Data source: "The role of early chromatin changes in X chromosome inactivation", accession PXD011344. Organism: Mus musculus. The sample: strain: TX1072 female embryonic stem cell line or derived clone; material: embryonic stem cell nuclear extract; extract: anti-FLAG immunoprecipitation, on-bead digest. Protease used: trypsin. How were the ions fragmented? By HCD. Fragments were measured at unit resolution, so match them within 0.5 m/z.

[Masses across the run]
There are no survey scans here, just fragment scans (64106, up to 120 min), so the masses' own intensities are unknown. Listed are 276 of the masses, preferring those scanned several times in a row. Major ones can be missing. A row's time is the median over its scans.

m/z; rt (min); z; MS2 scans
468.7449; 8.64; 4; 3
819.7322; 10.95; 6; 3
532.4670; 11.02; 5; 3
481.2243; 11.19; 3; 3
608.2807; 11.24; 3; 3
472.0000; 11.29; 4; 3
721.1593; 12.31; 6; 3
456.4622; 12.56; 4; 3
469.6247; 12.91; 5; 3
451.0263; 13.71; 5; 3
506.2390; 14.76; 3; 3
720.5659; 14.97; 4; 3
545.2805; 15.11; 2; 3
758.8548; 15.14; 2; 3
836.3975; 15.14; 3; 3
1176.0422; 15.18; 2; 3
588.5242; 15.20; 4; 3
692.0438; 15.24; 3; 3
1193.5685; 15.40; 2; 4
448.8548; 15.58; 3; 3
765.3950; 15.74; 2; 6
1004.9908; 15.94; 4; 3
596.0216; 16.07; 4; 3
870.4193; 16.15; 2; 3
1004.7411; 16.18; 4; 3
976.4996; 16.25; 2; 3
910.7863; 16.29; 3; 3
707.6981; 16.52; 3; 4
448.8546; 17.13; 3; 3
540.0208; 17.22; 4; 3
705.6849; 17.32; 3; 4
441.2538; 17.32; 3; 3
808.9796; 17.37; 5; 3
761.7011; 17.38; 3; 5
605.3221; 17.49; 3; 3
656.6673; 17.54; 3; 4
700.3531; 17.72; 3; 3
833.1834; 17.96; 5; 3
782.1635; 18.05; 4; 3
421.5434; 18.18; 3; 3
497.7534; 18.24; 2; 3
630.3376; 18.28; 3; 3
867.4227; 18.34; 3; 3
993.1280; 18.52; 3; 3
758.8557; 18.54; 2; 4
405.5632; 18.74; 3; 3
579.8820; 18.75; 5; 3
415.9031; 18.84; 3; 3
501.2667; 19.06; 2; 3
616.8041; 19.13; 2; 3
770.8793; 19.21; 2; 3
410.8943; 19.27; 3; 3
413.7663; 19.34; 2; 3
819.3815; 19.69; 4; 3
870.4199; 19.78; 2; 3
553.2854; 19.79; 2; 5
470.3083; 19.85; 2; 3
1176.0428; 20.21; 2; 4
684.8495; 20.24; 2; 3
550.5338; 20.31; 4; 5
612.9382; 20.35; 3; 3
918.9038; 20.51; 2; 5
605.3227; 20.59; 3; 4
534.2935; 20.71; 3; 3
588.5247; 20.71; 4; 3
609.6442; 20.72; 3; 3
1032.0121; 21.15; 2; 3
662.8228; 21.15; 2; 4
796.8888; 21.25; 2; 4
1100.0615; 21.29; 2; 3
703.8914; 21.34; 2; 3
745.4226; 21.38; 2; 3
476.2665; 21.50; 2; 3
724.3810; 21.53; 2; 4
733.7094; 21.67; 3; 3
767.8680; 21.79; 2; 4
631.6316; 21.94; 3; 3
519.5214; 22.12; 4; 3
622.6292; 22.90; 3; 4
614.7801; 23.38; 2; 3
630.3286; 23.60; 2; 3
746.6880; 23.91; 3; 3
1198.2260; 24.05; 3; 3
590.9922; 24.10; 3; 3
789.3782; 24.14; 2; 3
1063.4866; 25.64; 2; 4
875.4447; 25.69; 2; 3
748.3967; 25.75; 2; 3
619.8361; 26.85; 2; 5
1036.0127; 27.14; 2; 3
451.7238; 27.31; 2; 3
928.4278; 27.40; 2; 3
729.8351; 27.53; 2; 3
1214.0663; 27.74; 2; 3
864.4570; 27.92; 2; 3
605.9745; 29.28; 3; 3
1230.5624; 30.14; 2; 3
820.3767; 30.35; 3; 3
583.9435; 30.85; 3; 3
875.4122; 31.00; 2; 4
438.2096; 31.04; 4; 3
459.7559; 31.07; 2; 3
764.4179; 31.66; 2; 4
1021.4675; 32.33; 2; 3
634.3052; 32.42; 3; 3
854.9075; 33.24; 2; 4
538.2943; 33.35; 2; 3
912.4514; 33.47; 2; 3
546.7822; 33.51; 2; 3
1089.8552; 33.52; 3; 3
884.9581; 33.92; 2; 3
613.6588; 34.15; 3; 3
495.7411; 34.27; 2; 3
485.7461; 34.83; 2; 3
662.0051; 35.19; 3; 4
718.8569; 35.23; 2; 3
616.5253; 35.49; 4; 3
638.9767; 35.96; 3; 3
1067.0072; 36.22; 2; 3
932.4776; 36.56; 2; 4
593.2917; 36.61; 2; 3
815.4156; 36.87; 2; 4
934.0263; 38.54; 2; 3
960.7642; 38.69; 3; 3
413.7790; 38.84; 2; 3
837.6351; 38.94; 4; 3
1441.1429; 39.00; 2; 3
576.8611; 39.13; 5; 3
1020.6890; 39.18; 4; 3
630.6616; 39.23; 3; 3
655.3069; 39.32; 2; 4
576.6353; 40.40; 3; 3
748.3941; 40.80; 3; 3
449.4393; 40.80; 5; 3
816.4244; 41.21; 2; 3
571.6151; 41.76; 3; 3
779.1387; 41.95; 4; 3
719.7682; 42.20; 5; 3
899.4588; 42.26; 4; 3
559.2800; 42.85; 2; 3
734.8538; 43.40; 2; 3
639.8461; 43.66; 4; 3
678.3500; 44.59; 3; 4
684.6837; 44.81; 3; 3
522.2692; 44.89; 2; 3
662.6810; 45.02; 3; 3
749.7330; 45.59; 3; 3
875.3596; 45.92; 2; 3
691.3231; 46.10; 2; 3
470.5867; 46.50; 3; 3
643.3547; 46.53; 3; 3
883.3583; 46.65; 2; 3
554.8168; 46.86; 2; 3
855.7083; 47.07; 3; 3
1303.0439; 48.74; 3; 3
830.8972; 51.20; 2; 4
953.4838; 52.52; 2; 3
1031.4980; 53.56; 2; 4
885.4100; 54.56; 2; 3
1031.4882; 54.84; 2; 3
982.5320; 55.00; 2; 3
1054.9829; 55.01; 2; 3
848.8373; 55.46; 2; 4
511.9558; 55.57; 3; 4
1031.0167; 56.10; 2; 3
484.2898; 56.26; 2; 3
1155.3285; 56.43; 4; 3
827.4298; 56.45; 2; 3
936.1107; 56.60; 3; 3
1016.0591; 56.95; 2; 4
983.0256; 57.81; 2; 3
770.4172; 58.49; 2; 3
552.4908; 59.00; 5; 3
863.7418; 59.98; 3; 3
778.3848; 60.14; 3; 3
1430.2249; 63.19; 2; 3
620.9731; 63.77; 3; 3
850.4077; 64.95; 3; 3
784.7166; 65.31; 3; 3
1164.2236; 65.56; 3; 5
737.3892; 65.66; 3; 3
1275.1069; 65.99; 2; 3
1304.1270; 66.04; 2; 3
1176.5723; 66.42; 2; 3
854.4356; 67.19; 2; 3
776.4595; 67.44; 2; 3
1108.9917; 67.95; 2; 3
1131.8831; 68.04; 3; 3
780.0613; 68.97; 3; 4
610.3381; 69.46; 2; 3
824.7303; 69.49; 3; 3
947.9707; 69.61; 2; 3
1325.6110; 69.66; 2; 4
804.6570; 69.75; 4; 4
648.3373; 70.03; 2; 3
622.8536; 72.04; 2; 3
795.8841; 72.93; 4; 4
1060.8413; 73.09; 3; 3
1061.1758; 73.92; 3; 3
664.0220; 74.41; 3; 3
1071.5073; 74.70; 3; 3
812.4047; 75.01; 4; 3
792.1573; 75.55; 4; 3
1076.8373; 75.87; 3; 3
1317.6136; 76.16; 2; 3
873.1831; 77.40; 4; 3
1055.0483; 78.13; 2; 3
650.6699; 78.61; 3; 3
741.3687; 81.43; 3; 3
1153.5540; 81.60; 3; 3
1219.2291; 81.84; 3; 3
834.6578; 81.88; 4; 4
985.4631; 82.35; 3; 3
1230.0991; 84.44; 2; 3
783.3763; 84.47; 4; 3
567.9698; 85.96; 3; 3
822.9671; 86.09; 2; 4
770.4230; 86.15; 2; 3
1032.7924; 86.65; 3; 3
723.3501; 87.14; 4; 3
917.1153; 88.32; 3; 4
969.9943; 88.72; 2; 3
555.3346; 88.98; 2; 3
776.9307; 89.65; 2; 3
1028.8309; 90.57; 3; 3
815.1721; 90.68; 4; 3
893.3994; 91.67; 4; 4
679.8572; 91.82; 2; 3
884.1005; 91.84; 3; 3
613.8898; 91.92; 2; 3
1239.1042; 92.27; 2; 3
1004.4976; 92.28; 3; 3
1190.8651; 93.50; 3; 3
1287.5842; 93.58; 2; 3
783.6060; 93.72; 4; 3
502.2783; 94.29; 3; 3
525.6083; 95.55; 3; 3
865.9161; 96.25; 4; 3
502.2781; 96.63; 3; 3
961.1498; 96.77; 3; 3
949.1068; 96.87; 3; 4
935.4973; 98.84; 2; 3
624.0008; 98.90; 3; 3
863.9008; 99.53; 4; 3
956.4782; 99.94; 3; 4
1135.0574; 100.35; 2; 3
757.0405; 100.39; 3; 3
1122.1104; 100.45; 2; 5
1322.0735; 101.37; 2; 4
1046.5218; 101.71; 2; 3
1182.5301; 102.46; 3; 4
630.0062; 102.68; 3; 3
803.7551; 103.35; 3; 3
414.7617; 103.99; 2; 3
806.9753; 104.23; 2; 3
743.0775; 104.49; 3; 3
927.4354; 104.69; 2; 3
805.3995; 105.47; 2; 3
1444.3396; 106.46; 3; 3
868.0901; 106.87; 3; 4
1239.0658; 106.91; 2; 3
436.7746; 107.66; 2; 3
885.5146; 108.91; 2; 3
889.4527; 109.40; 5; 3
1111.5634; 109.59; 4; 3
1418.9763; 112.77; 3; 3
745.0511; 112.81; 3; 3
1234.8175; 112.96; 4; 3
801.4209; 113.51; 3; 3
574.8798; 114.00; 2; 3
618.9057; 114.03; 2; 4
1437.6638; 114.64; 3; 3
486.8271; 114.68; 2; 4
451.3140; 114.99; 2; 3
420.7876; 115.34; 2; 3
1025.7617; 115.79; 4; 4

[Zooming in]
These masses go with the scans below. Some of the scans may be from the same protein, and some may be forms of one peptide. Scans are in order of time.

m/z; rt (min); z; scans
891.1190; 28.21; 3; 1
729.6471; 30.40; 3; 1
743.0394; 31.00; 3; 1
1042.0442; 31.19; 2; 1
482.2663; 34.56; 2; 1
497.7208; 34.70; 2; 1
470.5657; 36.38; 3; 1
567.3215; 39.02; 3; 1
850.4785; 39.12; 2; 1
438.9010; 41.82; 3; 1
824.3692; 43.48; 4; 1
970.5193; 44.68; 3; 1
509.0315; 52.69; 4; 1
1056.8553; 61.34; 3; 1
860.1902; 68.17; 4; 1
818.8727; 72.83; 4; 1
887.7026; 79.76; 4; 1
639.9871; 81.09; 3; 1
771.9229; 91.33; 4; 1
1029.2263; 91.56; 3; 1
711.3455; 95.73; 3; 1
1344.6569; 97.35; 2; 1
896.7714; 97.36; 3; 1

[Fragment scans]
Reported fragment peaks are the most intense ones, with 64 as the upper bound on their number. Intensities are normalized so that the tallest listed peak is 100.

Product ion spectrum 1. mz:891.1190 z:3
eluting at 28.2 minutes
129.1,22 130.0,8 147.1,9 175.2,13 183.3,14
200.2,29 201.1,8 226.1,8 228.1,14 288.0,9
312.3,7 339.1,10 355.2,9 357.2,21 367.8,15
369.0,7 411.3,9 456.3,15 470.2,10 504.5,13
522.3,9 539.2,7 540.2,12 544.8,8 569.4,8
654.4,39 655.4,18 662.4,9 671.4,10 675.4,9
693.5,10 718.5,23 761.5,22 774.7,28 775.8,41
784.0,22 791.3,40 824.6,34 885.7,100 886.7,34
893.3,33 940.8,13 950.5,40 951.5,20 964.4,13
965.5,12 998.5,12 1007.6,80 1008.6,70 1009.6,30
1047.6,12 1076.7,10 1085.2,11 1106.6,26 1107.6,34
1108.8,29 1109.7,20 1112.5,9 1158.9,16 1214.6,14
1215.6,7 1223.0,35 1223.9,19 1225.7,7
Possible peptides:
  QVEVTVHKGDQCQLVGPAQPSHWK, probability 90%
Source protein: Plectin (Plec, Q9QXS1)
Peak labels: 147.1 y1, 200.2 a2, 228.1 b2, 357.2 b3, 456.3 b4, 470.2 y3, 504.5 y9++, 654.4 y5, 655.4 y5 iso1, 950.5 y8, 951.5 y8 iso1, 1007.6 y9, 1076.7 b10-NH3, 1106.6 y10, 1223.0 y22++

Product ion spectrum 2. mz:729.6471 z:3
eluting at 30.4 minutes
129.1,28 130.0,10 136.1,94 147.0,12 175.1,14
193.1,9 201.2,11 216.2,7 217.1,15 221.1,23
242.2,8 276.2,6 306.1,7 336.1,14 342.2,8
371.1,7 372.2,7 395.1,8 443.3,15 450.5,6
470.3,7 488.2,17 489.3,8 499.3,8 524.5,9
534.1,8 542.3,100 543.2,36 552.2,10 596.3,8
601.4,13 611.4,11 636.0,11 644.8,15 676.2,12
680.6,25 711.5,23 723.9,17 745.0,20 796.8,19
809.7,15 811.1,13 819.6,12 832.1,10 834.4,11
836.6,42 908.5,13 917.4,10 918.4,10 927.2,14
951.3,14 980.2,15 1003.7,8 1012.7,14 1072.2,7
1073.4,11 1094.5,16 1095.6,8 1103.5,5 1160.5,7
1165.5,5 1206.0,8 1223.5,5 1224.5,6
Possible peptides:
  YGDSEFTVQSTTGHC(+31.99)VHMR, probability 85%
Source protein: Heterogeneous nuclear ribonucleoprotein F (Hnrnpf, Q9Z2X1)
Peak labels: 136.1 Imm-Y, 175.1 y1, 193.1 a2, 221.1 b2, 306.1 y2, 336.1 b3, 395.1 a4, 443.3 y3, 534.1 b5-H2O, 542.3 y4, 543.2 y4 iso1, 552.2 b5, 636.0 y11-H2O++, 644.8 y11++, 723.9 p-H2O+++, 745.0 y13++, 917.4 y16-H2O++, 1012.7 y18++, 1073.4 y9, 1160.5 y10

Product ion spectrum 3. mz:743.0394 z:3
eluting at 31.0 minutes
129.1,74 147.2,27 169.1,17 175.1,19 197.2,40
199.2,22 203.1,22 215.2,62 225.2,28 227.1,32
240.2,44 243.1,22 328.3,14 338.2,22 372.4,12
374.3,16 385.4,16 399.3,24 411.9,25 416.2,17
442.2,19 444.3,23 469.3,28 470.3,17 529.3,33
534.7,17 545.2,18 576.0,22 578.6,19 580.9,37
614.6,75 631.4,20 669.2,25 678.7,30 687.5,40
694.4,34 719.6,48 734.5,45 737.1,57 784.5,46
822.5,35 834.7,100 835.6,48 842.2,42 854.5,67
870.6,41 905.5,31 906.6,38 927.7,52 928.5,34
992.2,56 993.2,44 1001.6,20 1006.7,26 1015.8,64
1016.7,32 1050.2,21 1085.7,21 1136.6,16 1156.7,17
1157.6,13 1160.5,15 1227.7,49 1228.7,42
Possible peptides:
  QSAEEQAQAQAQAQAAAEKLR, probability 90%
Source protein: Plectin (Plec, Q9QXS1)
Peak labels: 175.1 y1, 199.2 b2-NH3, 399.3 y3-NH3 or b4-NH3, 416.2 y3 or b4, 545.2 b5 or y4, 678.7 y13++, 687.5 y6, 737.1 p-H2O+++, 842.2 y16++ or b17++, 906.6 y17++ or b18++, 1006.7 y19++, 1050.2 y20++, 1085.7 y10, 1156.7 y11, 1157.6 y11 iso1

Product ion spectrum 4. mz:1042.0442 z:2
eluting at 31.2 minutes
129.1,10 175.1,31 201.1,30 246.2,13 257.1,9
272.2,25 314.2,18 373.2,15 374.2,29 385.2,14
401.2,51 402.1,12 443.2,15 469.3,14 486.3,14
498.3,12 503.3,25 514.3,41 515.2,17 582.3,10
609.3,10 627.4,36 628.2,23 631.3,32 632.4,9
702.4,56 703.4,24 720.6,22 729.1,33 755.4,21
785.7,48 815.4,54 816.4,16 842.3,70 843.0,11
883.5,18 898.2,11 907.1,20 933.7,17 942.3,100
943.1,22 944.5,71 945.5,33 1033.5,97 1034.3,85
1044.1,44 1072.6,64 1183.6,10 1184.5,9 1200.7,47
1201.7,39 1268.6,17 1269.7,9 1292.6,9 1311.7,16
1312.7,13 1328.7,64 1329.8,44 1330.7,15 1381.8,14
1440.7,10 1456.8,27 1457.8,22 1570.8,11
Possible peptides:
  AEAELLQQQKELAQEQAR, probability 99%
Source protein: Plectin (Plec, Q9QXS1)
Peak labels: 175.1 y1, 201.1 b2, 246.2 y2, 272.2 b3, 373.2 a4, 374.2 y3, 401.2 b4, 402.1 b4 iso1, 486.3 a5, 503.3 y4, 514.3 b5, 515.2 b5 iso1, 609.3 b6-H2O, 627.4 b6, 631.3 y5, 632.4 y5 iso1, 702.4 y6, 703.4 y6 iso1, 729.1 y12++, 755.4 b7, 785.7 y13++, 815.4 y7, 816.4 y7 iso1, 842.3 y14++, 883.5 b8, 942.3 y16++, 944.5 y8, 945.5 y8 iso1, 1072.6 y9, 1183.6 y10-NH3, 1184.5 y10-NH3 iso1, 1200.7 y10, 1201.7 y10 iso1, 1268.6 b11, 1269.7 b11 iso1, 1311.7 y11-NH3, 1312.7 y11-NH3 iso1, 1328.7 y11, 1329.8 y11 iso1, 1381.8 b12, 1456.8 y12, 1457.8 y12 iso1

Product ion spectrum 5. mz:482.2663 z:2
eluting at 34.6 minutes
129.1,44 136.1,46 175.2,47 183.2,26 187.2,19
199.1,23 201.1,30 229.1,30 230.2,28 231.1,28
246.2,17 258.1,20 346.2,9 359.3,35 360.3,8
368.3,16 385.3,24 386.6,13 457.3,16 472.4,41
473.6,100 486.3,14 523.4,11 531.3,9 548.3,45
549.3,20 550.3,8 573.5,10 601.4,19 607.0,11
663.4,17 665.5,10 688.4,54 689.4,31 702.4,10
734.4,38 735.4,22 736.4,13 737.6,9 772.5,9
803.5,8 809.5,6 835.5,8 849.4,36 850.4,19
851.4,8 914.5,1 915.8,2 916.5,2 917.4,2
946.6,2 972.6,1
Possible peptides:
  QFSEILAR, probability 99%
Source protein: Centriolin (Cntrl, A2AL36)
Peak labels: 175.2 y1, 229.1 y2-NH3, 246.2 y2, 258.1 b2-H2O, 346.2 b3-NH3, 359.3 y3, 360.3 y3 iso1, 472.4 y4, 473.6 p-H2O++, 601.4 y5, 688.4 y6, 689.4 y6 iso1, 772.5 b7-NH3, 835.5 y7

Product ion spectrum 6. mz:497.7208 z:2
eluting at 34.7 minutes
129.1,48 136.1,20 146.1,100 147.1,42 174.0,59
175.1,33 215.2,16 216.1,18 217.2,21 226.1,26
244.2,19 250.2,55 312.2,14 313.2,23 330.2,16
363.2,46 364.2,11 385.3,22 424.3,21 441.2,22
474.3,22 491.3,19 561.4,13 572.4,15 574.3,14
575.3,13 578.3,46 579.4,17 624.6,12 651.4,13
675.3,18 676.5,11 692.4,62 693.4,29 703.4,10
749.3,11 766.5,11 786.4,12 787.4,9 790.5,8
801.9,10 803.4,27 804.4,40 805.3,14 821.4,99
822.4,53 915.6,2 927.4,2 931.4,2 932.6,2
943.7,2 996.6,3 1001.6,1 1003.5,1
Possible peptides:
  (+42.01)-MENSQLCK, probability 99%
Source protein: Heterogeneous nuclear ribonucleoprotein A0 (Hnrnpa0, Q9CX86)
Peak labels: 129.1 y1-H2O, 146.1 a1, 174.0 b1, 250.2 y2, 363.2 y3, 364.2 y3 iso1, 474.3 y4-NH3, 491.3 y4, 578.3 y5, 579.4 y5 iso1, 675.3 y6-NH3, 692.4 y6, 693.4 y6 iso1, 803.4 y7-H2O, 804.4 y7-NH3, 805.3 y7-NH3 iso1, 821.4 y7, 822.4 y7 iso1

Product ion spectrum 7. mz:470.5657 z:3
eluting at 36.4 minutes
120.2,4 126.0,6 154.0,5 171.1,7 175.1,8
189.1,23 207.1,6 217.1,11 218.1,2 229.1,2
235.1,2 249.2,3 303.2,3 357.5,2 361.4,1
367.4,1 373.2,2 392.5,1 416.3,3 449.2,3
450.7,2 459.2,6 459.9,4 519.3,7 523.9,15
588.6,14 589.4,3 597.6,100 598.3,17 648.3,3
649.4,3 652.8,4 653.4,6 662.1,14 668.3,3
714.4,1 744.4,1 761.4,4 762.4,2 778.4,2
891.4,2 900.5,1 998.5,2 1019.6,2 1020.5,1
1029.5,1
Possible peptides:
  SEFERLECLQR, probability 99%
Source protein: Plectin (Plec, Q9QXS1)
Peak labels: 120.2 Imm-F, 175.1 y1, 189.1 a2, 217.1 b2, 303.2 y2, 416.3 y3, 459.2 y7++, 519.3 y4, 523.9 y8++, 588.6 y9-H2O++, 597.6 y9++, 648.3 y5, 662.1 y10++, 761.4 y6, 762.4 b6, 891.4 b7

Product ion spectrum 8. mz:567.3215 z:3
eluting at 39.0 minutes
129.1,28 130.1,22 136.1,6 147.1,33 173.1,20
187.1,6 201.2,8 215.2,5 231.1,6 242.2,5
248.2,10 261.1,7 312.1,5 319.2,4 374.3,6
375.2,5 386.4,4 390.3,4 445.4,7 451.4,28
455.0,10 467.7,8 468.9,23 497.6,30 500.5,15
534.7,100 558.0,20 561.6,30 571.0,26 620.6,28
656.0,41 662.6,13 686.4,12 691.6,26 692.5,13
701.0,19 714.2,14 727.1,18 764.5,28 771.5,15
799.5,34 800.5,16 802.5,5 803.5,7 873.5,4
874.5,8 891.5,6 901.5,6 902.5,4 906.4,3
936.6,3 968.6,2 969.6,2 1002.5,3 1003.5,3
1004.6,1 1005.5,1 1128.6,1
Possible peptides:
  LRSLESLHGFVAAATK, probability 99%
Source protein: Plectin (Plec, Q9QXS1)
Peak labels: 129.1 y1-H2O, 147.1 y1, 242.2 a2, 248.2 y2, 319.2 y3, 390.3 y4, 451.4 y9++, 468.9 b8++, 497.6 b9++, 561.6 p-H2O+++, 571.0 b10++, 620.6 b11++, 656.0 b12++, 686.4 b6, 691.6 b13++, 727.1 b14++, 764.5 y8, 771.5 a7, 799.5 b7, 800.5 b7 iso1, 901.5 y9, 902.5 y9 iso1, 936.6 b8

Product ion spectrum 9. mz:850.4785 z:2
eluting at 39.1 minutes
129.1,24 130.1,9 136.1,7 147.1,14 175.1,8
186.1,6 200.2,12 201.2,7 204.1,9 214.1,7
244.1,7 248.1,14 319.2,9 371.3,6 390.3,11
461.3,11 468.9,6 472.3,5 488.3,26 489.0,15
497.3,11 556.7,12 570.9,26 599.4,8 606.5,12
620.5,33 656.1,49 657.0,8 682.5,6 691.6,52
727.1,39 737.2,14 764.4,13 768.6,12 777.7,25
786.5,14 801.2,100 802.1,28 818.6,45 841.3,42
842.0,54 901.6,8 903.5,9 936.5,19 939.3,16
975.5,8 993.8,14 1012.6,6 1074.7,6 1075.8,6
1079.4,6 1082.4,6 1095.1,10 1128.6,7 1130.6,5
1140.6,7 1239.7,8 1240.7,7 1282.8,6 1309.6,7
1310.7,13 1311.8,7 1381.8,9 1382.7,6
Same neutral mass as scan 8, in a different charge state and at about the same time. The peaks in common include that scan's b13++, b14++, y1, y2, y3, y4, y8 and y9.
Possible peptides:
  LRSLESLHGFVAAATK, probability 99%
Source protein: Plectin (Plec, Q9QXS1)
Peak labels: 129.1 y1-H2O, 147.1 y1, 248.1 y2, 319.2 y3, 390.3 y4, 461.3 y5, 468.9 b8++, 497.3 b9++, 570.9 b10++, 599.4 b5, 620.5 b11++, 656.1 b12++, 691.6 b13++, 727.1 b14++, 764.4 y8, 777.7 b15++, 841.3 p-H2O++, 901.6 y9, 936.5 b8, 975.5 b9-H2O, 1140.6 b10, 1239.7 b11, 1240.7 b11 iso1, 1282.8 a12, 1310.7 b12, 1311.8 b12 iso1, 1381.8 b13, 1382.7 b13 iso1

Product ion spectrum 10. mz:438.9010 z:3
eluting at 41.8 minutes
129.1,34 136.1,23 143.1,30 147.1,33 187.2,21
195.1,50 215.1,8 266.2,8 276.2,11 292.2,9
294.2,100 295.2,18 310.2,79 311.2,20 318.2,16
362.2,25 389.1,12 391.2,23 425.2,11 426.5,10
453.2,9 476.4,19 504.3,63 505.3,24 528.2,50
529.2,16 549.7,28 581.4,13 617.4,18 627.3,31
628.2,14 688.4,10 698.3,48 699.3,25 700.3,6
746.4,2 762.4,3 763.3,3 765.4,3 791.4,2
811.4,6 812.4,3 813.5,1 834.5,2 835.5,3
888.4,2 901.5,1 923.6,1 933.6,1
Possible peptides:
  GHVPLIAVCDYK, probability 99%
Source protein: Plectin (Plec, Q9QXS1)
Peak labels: 129.1 y1-H2O, 136.1 Imm-Y, 147.1 y1, 195.1 b2, 266.2 a3, 276.2 b3-H2O, 292.2 y2-H2O, 294.2 b3, 310.2 y2, 391.2 b4, 425.2 y3, 476.4 a5, 504.3 b5, 505.3 b5 iso1, 528.2 y4, 529.2 y4 iso1, 617.4 b6, 627.3 y5, 628.2 y5 iso1, 688.4 b7, 698.3 y6, 699.3 y6 iso1, 811.4 y7, 812.4 y7 iso1

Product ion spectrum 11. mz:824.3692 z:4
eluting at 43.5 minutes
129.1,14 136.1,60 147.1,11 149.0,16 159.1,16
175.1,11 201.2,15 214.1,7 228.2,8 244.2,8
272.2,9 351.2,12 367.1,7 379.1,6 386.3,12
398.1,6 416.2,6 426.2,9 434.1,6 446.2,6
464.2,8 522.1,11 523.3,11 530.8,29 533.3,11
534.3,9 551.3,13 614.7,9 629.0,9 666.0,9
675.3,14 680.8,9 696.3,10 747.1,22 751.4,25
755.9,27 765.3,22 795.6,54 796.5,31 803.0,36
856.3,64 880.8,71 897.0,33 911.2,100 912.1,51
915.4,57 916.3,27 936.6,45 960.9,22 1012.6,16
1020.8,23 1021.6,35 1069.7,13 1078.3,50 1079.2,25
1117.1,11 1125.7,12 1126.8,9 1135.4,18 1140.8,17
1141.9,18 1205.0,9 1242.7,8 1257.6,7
Possible peptides:
  SSGYGVYPSQLNGYGSSPPYSQMDREHSSR isolated at M+1, probability 55%
  SSGYGVYPSQLN(+0.98)GYGSSPPYSQMDREHSSR, probability 25%
  SSGYGVYPSQLNGYGSSPPYSQ(+0.98)MDREHSSR, probability 5%
Source protein: Epidermal growth factor receptor kinase substrate 8 (Eps8, Q08509)
Peak labels (first sequence): 136.1 Imm-Y, 147.1 a2, 175.1 y1 or b2, 214.1 b3-H2O, 367.1 a4, 386.3 y6++, 434.1 b5-H2O, 523.3 a6, 533.3 b6-H2O, 551.3 b6, 696.3 b7-H2O, 747.1 y12++, 795.6 y13++, 911.2 y16++, 915.4 y24+++, 1020.8 y18++, 1069.7 y29+++ or y19-NH3++, 1078.3 y19++, 1125.7 y20-H2O++, 1205.0 b23++

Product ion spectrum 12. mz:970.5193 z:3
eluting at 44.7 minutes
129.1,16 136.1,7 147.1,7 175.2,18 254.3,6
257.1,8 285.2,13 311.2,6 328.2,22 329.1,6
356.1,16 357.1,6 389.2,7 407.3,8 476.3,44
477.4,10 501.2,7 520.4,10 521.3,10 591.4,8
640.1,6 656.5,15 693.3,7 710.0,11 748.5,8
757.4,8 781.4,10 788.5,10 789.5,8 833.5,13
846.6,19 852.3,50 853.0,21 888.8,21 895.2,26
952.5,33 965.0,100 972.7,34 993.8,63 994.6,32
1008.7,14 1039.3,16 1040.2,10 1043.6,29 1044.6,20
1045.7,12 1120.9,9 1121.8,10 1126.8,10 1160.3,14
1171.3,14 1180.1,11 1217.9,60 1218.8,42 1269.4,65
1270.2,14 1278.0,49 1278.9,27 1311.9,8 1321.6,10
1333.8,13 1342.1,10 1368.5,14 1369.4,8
Possible peptides:
  AGVGAPVTQVTLQSTQRRPELEDSTLR, probability 99%
Source protein: Plectin (Plec, Q9QXS1)
Peak labels: 129.1 b2, 175.2 y1, 257.1 a4, 285.2 b4, 328.2 a5, 356.1 b5, 389.2 y3, 476.3 y4, 477.4 y4 iso1, 591.4 y5, 693.3 b20+++, 781.4 b9, 833.5 y7, 852.3 y22+++, 895.2 y24+++, 1039.3 b20++, 1160.3 b22++, 1180.1 y20++, 1217.9 b23++, 1278.0 y22++, 1311.9 b25++, 1342.1 y24++, 1368.5 b26++

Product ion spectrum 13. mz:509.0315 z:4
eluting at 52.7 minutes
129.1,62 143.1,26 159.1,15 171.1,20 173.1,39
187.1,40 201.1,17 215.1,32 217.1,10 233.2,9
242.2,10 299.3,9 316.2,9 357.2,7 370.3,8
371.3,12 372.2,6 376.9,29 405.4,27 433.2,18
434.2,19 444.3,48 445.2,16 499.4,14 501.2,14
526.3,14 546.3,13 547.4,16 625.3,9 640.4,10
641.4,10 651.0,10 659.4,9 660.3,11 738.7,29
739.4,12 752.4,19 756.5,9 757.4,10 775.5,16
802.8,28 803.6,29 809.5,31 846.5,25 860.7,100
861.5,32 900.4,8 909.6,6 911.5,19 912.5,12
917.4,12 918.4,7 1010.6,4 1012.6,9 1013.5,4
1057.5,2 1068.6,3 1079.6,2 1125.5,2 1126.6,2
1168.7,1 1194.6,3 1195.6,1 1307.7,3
Possible peptides:
  LTVDEAVRAGLVGPELHEK, probability 99%
Source protein: Plectin (Plec, Q9QXS1)
Peak labels: 129.1 y1-H2O, 187.1 a2, 215.1 b2, 376.9 y6++, 405.4 y7++, 526.3 y4, 641.4 b13++, 738.7 y14++, 752.4 y6, 802.8 y15++ or b16-NH3++, 809.5 y7, 860.7 y16++, 1012.6 b10, 1013.5 b10 iso1, 1125.5 b11, 1126.6 b11 iso1

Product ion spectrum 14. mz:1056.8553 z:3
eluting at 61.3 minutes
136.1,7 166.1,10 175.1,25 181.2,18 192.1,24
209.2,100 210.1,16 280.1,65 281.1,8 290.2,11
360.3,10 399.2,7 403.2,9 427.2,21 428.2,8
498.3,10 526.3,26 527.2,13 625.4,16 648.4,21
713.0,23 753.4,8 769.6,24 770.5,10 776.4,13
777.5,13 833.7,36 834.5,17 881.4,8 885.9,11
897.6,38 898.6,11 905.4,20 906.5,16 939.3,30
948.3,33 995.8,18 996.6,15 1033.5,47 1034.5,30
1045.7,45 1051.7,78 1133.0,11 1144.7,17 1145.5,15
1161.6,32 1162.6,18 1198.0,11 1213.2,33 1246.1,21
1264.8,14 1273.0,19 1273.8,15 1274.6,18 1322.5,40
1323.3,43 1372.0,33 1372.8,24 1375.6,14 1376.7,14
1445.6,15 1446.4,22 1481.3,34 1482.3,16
Possible peptides:
  AHAFVVQQREEELQQTLQQEQNMLDR, probability 99%
Source protein: Plectin (Plec, Q9QXS1)
Peak labels: 175.1 y1, 181.2 a2, 209.2 b2, 280.1 b3, 290.2 y2, 399.2 a4, 403.2 y3, 427.2 b4, 428.2 b4 iso1, 498.3 a5, 526.3 b5, 625.4 b6, 648.4 y5, 713.0 b12++ or b18+++, 753.4 b7, 769.6 b13++, 776.4 y6, 833.7 b14++, 881.4 b8, 897.6 b15++, 905.4 y7, 948.3 b16++, 995.8 b17-H2O++, 1033.5 y8, 1034.5 y8 iso1, 1133.0 b19++, 1144.7 y18++, 1161.6 y9, 1162.6 y9 iso1, 1273.0 y20++, 1274.6 y10, 1322.5 y21++, 1372.0 y22++, 1375.6 y11, 1376.7 y11 iso1, 1445.6 y23++

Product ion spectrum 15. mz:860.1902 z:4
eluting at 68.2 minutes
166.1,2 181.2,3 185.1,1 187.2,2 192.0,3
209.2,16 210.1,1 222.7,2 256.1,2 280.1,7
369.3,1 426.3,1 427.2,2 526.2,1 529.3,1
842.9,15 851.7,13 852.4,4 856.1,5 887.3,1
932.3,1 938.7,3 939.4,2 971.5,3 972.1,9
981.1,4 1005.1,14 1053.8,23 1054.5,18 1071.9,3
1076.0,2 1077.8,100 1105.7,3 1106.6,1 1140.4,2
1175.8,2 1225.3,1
Compared with scan 14, this peptide measures about 269.19 Da heavier. Recurring here: that scan's b2, b3 and b5.
Possible peptides:
  AHAFVVQQREEELQQTLQQEQNMLDRLR, probability 90%
Source protein: Plectin (Plec, Q9QXS1)
Peak labels: 181.2 a2, 192.0 b2-NH3, 209.2 b2, 222.7 y3++, 280.1 b3, 526.2 b5, 971.5 y23+++, 1053.8 y25+++

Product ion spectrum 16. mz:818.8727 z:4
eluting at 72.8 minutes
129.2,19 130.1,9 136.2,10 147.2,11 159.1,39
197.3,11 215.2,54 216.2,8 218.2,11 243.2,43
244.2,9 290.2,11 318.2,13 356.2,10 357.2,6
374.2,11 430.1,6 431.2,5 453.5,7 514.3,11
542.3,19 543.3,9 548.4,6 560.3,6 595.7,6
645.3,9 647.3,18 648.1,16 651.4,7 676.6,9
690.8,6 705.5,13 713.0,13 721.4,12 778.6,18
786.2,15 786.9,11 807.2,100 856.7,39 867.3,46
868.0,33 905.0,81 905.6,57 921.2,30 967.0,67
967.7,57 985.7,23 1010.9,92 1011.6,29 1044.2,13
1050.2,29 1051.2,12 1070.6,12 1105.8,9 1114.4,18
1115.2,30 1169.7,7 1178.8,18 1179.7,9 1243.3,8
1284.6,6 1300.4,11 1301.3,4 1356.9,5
Possible peptides:
  ELMWLNEKEEEEVGFDWSDRNTNMAAK isolated at M+1, probability 90%
Source protein: Plectin (Plec, Q9QXS1)
Peak labels: 129.2 y1-H2O, 147.2 y1, 159.1 Imm-W, 215.2 a2, 218.2 y2, 243.2 b2, 318.2 y6++, 356.2 b3-H2O, 374.2 b3, 453.5 y8++, 542.3 b4-H2O, 560.3 b4, 645.3 a5, 647.3 y11++, 778.6 y13++, 786.2 y20+++, 807.2 y14++, 856.7 y15++, 867.3 y22+++, 905.0 y23+++, 905.6 y8, 921.2 y16++, 967.0 y24+++, 985.7 y17++, 1010.9 y25+++, 1050.2 y18++, 1114.4 y19++, 1169.7 y20-H2O++, 1178.8 y20++, 1243.3 y21++, 1284.6 b10-H2O, 1300.4 y22++, 1356.9 y23++

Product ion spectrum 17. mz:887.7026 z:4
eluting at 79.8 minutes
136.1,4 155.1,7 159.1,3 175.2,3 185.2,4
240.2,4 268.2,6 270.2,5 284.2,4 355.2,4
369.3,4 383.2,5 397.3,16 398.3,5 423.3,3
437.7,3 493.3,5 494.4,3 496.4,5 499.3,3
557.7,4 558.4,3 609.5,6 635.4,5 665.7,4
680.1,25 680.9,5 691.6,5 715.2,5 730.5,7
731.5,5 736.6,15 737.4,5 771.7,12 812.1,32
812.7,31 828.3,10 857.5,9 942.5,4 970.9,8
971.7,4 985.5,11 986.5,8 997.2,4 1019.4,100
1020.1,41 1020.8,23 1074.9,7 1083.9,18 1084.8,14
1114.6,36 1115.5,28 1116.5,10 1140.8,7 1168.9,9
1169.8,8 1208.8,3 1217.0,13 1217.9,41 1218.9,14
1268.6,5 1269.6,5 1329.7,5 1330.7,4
Possible peptides:
  ITFHGEGDQEPGLEPGDIIIVLDQ(+0.98)KDHAVFTR, probability 50%
  ITFHGEGDQEPGLEPGDIIIVLDQKDHAVFTR isolated at M+1, probability 25%
Source protein: DnaJ homolog subfamily A member 1 (Dnaja1, P63037), if the peptide is right
Peak labels (first sequence): 175.2 y1, 423.3 y3, 493.3 b9++, 499.3 b4, 609.5 y10++, 680.1 y18+++, 730.5 y6, 812.1 y22+++, 828.3 y14++ or y7-NH3, 857.5 b8, 970.9 y17++, 985.5 b9, 986.5 b9 iso1, 1019.4 y18++, 1083.9 y19++, 1114.6 b10, 1115.5 b10 iso1, 1140.8 y20++, 1168.9 y21++, 1208.8 y22-H2O++, 1217.9 y22++, 1268.6 b12, 1269.6 b12 iso1

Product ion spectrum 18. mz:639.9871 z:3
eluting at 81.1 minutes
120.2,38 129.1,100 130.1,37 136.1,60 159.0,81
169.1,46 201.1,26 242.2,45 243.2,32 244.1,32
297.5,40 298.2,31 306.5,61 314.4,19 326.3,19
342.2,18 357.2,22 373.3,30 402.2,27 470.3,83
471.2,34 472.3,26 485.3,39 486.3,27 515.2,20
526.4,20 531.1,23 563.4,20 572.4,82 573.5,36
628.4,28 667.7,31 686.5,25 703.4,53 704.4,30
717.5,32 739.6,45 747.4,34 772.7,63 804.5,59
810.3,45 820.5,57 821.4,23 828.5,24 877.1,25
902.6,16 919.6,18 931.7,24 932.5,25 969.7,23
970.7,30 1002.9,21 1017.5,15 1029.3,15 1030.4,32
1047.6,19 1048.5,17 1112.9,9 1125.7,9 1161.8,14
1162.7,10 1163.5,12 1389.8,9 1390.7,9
Possible peptides:
  LQSWENLDQTMGLNLR, probability 99%
Source protein: Mitotic spindle assembly checkpoint protein MAD1 (Mad1l1, Q9WTX8)
Peak labels: 159.0 Imm-W, 242.2 b2, 402.2 y3, 515.2 b4 or y4, 572.4 y5, 573.5 y5 iso1, 686.5 y6-NH3, 703.4 y6, 704.4 y6 iso1, 804.5 y7, 932.5 y8, 1047.6 y9

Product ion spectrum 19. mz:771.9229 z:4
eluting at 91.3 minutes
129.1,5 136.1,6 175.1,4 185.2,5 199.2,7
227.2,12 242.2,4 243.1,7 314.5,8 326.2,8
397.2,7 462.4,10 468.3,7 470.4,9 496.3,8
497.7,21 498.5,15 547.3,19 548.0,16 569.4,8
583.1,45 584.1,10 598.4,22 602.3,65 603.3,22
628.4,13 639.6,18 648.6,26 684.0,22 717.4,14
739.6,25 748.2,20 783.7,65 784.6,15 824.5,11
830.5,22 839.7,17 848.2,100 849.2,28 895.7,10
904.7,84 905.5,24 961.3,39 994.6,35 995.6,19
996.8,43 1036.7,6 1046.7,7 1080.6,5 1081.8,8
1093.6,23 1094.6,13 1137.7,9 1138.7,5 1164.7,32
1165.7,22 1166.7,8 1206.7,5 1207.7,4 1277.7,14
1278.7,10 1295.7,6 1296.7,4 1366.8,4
Possible peptides:
  KDLLQPEVAVALLEAQAGTGHIIDPATSAR, probability 99%
Source protein: Plectin (Plec, Q9QXS1)
Peak labels: 175.1 y1, 227.2 b2-NH3, 462.4 b8++, 470.4 b4, 497.7 b9++, 547.3 b10++, 569.4 y11++, 583.1 b11++, 598.4 b5, 602.3 y6, 603.3 y6 iso1, 639.6 b12++, 648.6 y13++, 684.0 y14++, 717.4 y7, 748.2 y15++, 783.7 y16++, 824.5 b7, 830.5 y8, 848.2 y17++, 895.7 b17++ or y18-H2O++, 904.7 y18++, 961.3 y19++, 994.6 b9, 995.6 b9 iso1, 996.8 y20++, 1080.6 y10, 1081.8 y22++, 1093.6 b10, 1094.6 b10 iso1, 1137.7 y11, 1138.7 y11 iso1, 1164.7 b11, 1165.7 b11 iso1, 1277.7 b12, 1278.7 b12 iso1, 1295.7 y13, 1296.7 y13 iso1, 1366.8 y14

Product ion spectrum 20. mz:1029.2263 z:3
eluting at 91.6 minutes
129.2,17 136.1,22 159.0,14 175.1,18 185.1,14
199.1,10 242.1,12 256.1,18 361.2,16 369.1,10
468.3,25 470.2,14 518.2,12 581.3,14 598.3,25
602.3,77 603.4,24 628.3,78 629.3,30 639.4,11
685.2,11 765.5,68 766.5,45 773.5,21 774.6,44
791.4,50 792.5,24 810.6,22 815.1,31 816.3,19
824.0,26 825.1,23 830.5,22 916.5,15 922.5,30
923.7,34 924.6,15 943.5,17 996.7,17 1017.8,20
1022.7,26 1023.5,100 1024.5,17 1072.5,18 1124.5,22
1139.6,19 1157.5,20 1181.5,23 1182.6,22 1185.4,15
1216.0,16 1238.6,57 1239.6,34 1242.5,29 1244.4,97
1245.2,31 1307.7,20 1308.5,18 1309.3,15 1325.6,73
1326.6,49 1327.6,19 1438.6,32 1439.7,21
Possible peptides:
  KDLLQPEVAVALLEAQAGTGHIIDPATSAR isolated at M+1, probability 65%
  KDLLQPEVAVALLEAQ(+0.98)AGTGHIIDPATSAR, probability 20%
Source protein: Plectin (Plec, Q9QXS1)
Peak labels (first sequence): 175.1 y1, 470.2 b4, 581.3 b5-NH3, 598.3 b5, 602.3 y6, 603.4 y6 iso1, 639.4 b12++, 830.5 y8, 923.7 b8 or b18++, 943.5 y9, 996.7 y20++, 1238.6 y12, 1239.6 y12 iso1, 1242.5 b24++, 1244.4 y25++

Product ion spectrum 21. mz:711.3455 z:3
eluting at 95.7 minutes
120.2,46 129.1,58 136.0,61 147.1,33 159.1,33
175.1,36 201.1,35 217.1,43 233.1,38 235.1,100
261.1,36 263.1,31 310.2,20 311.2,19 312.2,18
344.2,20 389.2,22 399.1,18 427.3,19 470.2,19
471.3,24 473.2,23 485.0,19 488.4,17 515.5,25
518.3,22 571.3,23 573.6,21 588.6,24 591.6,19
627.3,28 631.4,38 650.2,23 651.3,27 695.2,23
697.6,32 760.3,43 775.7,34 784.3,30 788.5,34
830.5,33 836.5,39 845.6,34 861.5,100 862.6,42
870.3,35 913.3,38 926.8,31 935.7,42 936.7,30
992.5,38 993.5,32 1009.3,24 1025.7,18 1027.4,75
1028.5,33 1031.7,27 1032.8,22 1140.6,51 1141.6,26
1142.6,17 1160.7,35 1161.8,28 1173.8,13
Possible peptides:
  DFIDGHVENLMTELEIEK, probability 99%
Source protein: Centriolin (Cntrl, A2AL36)
Peak labels: 120.2 Imm-F, 129.1 y1-H2O, 147.1 y1, 235.1 a2, 263.1 b2, 389.2 y3, 473.2 b4-H2O, 518.3 y4, 627.3 b11-H2O++, 631.4 y5, 760.3 y6, 784.3 b7, 861.5 y7, 862.6 y7 iso1, 913.3 b8, 935.7 y16++, 992.5 y8, 1009.3 y17++, 1027.4 b9, 1028.5 b9 iso1, 1140.6 b10, 1141.6 b10 iso1

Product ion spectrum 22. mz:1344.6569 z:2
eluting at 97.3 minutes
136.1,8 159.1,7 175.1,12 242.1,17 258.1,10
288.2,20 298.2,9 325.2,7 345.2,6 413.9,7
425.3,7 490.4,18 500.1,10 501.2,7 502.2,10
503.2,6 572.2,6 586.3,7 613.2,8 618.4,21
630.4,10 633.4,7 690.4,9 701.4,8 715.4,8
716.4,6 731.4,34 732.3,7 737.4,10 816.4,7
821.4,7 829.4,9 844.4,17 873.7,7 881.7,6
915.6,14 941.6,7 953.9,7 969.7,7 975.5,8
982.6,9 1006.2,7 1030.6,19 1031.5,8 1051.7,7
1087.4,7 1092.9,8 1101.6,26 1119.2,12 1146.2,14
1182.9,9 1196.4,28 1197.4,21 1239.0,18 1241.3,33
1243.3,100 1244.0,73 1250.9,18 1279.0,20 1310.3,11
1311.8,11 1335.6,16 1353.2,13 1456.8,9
Possible peptides:
  LQMEAGLCEEQLNQADALLQSDIR, probability 99%
Source protein: Plectin (Plec, Q9QXS1)
Peak labels: 175.1 y1, 242.1 b2, 288.2 y2, 345.2 a3, 490.4 y4, 502.2 b4, 613.2 b6-NH3, 618.4 y5, 630.4 b6, 715.4 a7, 731.4 y6, 732.3 y6 iso1, 829.4 b8-NH3, 844.4 y7, 915.6 y8, 975.5 b9, 1030.6 y9, 1031.5 y9 iso1, 1087.4 b10-NH3, 1101.6 y10, 1335.6 p-H2O++, 1456.8 y13

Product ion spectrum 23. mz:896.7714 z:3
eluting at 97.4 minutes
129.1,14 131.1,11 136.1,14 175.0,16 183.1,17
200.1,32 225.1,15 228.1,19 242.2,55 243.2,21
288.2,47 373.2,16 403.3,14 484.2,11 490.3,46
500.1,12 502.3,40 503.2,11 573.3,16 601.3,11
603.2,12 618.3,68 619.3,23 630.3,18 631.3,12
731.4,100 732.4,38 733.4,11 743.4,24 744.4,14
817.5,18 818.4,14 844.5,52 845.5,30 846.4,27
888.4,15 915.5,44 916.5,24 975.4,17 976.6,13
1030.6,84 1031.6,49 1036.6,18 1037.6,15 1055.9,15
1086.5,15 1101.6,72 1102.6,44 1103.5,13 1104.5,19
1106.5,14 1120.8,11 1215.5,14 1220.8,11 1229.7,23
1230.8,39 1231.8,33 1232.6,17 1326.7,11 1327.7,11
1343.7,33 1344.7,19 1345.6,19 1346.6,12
Same neutral mass as scan 22, at another charge and at about the same time. The peaks in common include that scan's y2, y4, y5, y6, y7, y8, y9 and y10.
Possible peptides:
  LQMEAGLCEEQLNQADALLQSDIR, probability 99%
Source protein: Plectin (Plec, Q9QXS1)
Peak labels: 175.0 y1, 225.1 b2-NH3, 242.2 b2, 288.2 y2, 373.2 b3, 403.3 y3, 484.2 b4-H2O, 490.3 y4, 502.3 b4, 503.2 b4 iso1, 573.3 b5, 601.3 y5-NH3, 618.3 y5, 619.3 y5 iso1, 630.3 b6, 731.4 y6, 732.4 y6 iso1, 743.4 b7, 744.4 b7 iso1, 844.5 y7, 845.5 y7 iso1, 915.5 y8, 916.5 y8 iso1, 975.4 b9, 1030.6 y9, 1031.6 y9 iso1, 1086.5 b10-H2O, 1101.6 y10, 1102.6 y10 iso1, 1104.5 b10, 1229.7 y11, 1326.7 y12-NH3, 1343.7 y12, 1344.7 y12 iso1

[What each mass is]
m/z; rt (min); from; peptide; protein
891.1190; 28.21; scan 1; QVEVTVHKGDQCQLVGPAQPSHWK; Plec
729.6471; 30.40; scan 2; YGDSEFTVQSTTGHC(+31.99)VHMR; Hnrnpf
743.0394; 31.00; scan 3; QSAEEQAQAQAQAQAAAEKLR; Plec
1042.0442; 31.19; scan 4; AEAELLQQQKELAQEQAR; Plec
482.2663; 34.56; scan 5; QFSEILAR; Cntrl
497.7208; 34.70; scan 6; (+42.01)-MENSQLCK; Hnrnpa0
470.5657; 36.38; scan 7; SEFERLECLQR; Plec
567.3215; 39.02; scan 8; LRSLESLHGFVAAATK; Plec
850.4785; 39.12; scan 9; LRSLESLHGFVAAATK; Plec
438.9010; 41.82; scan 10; GHVPLIAVCDYK; Plec
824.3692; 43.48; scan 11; SSGYGVYPSQLNGYGSSPPYSQMDREHSSR isolated at M+1 (modification uncertain); Eps8
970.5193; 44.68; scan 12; AGVGAPVTQVTLQSTQRRPELEDSTLR; Plec
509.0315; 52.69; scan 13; LTVDEAVRAGLVGPELHEK; Plec
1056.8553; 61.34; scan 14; AHAFVVQQREEELQQTLQQEQNMLDR; Plec
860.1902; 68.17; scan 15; AHAFVVQQREEELQQTLQQEQNMLDRLR; Plec
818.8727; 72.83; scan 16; ELMWLNEKEEEEVGFDWSDRNTNMAAK isolated at M+1; Plec
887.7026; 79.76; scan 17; ITFHGEGDQEPGLEPGDIIIVLDQ(+0.98)KDHAVFTR (uncertain); Dnaja1, if the peptide is right
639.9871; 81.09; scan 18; LQSWENLDQTMGLNLR; Mad1l1
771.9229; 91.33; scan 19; KDLLQPEVAVALLEAQAGTGHIIDPATSAR; Plec
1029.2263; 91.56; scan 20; KDLLQPEVAVALLEAQAGTGHIIDPATSAR isolated at M+1 (uncertain); Plec
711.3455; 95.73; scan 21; DFIDGHVENLMTELEIEK; Cntrl
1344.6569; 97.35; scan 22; LQMEAGLCEEQLNQADALLQSDIR; Plec
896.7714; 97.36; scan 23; LQMEAGLCEEQLNQADALLQSDIR; Plec

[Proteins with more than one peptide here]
- Scans 1, 3, 4, 7, 8, 9, 10, 12, 13, 14, 15, 16, 19, 20, 22 and 23: 13 peptides of Plectin (Plec, Q9QXS1). These scans cover residues 534-544, 549-572, 642-668, 757-799, 950-985, 2198-2225, 2264-2284, 2472-2489 and 3190-3238 of its 4691 residues.
- Scans 5 and 21: 2 peptides of Centriolin (Cntrl, A2AL36). These scans cover residues 847-854 and 1395-1412 of its 2334 residues.